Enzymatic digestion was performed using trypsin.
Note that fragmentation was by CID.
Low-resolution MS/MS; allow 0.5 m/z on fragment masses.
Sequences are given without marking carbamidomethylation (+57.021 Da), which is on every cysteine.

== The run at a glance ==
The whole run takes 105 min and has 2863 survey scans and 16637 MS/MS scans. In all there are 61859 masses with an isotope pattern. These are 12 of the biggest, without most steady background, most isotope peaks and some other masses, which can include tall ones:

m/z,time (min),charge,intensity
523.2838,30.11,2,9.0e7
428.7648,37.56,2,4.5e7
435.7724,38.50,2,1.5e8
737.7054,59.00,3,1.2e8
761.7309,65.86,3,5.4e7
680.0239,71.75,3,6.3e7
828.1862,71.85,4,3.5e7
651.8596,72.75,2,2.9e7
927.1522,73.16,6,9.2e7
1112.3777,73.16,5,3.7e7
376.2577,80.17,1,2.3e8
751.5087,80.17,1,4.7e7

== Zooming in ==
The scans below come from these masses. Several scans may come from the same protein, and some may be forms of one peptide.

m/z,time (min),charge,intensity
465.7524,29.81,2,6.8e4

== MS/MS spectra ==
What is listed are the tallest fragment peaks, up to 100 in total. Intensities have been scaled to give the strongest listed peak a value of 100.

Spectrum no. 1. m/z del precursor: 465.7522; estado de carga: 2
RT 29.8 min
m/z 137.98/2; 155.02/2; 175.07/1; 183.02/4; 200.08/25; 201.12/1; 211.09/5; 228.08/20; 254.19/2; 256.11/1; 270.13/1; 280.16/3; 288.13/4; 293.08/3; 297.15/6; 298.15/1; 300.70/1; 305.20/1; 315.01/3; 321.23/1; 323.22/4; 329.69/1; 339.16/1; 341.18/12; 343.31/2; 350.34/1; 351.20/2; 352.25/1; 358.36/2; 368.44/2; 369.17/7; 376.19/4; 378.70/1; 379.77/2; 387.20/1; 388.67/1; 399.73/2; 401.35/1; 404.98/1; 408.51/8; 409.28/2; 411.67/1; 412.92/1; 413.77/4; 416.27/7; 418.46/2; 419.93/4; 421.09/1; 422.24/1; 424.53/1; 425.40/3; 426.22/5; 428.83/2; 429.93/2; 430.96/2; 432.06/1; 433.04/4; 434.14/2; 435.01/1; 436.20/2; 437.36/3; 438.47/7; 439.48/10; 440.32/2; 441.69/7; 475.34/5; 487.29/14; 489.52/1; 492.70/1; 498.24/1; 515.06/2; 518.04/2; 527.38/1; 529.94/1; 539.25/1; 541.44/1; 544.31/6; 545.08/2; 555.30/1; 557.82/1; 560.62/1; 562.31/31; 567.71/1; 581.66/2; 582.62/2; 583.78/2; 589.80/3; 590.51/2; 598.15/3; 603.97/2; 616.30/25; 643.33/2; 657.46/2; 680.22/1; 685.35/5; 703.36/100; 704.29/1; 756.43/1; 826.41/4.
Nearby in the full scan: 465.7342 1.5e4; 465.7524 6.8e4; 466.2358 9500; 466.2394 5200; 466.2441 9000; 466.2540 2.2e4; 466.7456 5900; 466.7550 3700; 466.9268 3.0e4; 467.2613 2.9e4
ID: NISAEQLR
ID confidence: 99%
Alternative assignments: none in contention
Fragment assignments:
ion	m/z
a2	200.08
b2-NH3	211.09
b2	228.08
y2	288.13
b3-H2O	297.15
b4-NH3	369.17
y3	416.27
a5	487.29
y5	616.30
b6	643.33
y6-H2O	685.35
y6	703.36
y6 13C	704.29

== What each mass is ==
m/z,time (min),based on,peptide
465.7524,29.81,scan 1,NISAEQLR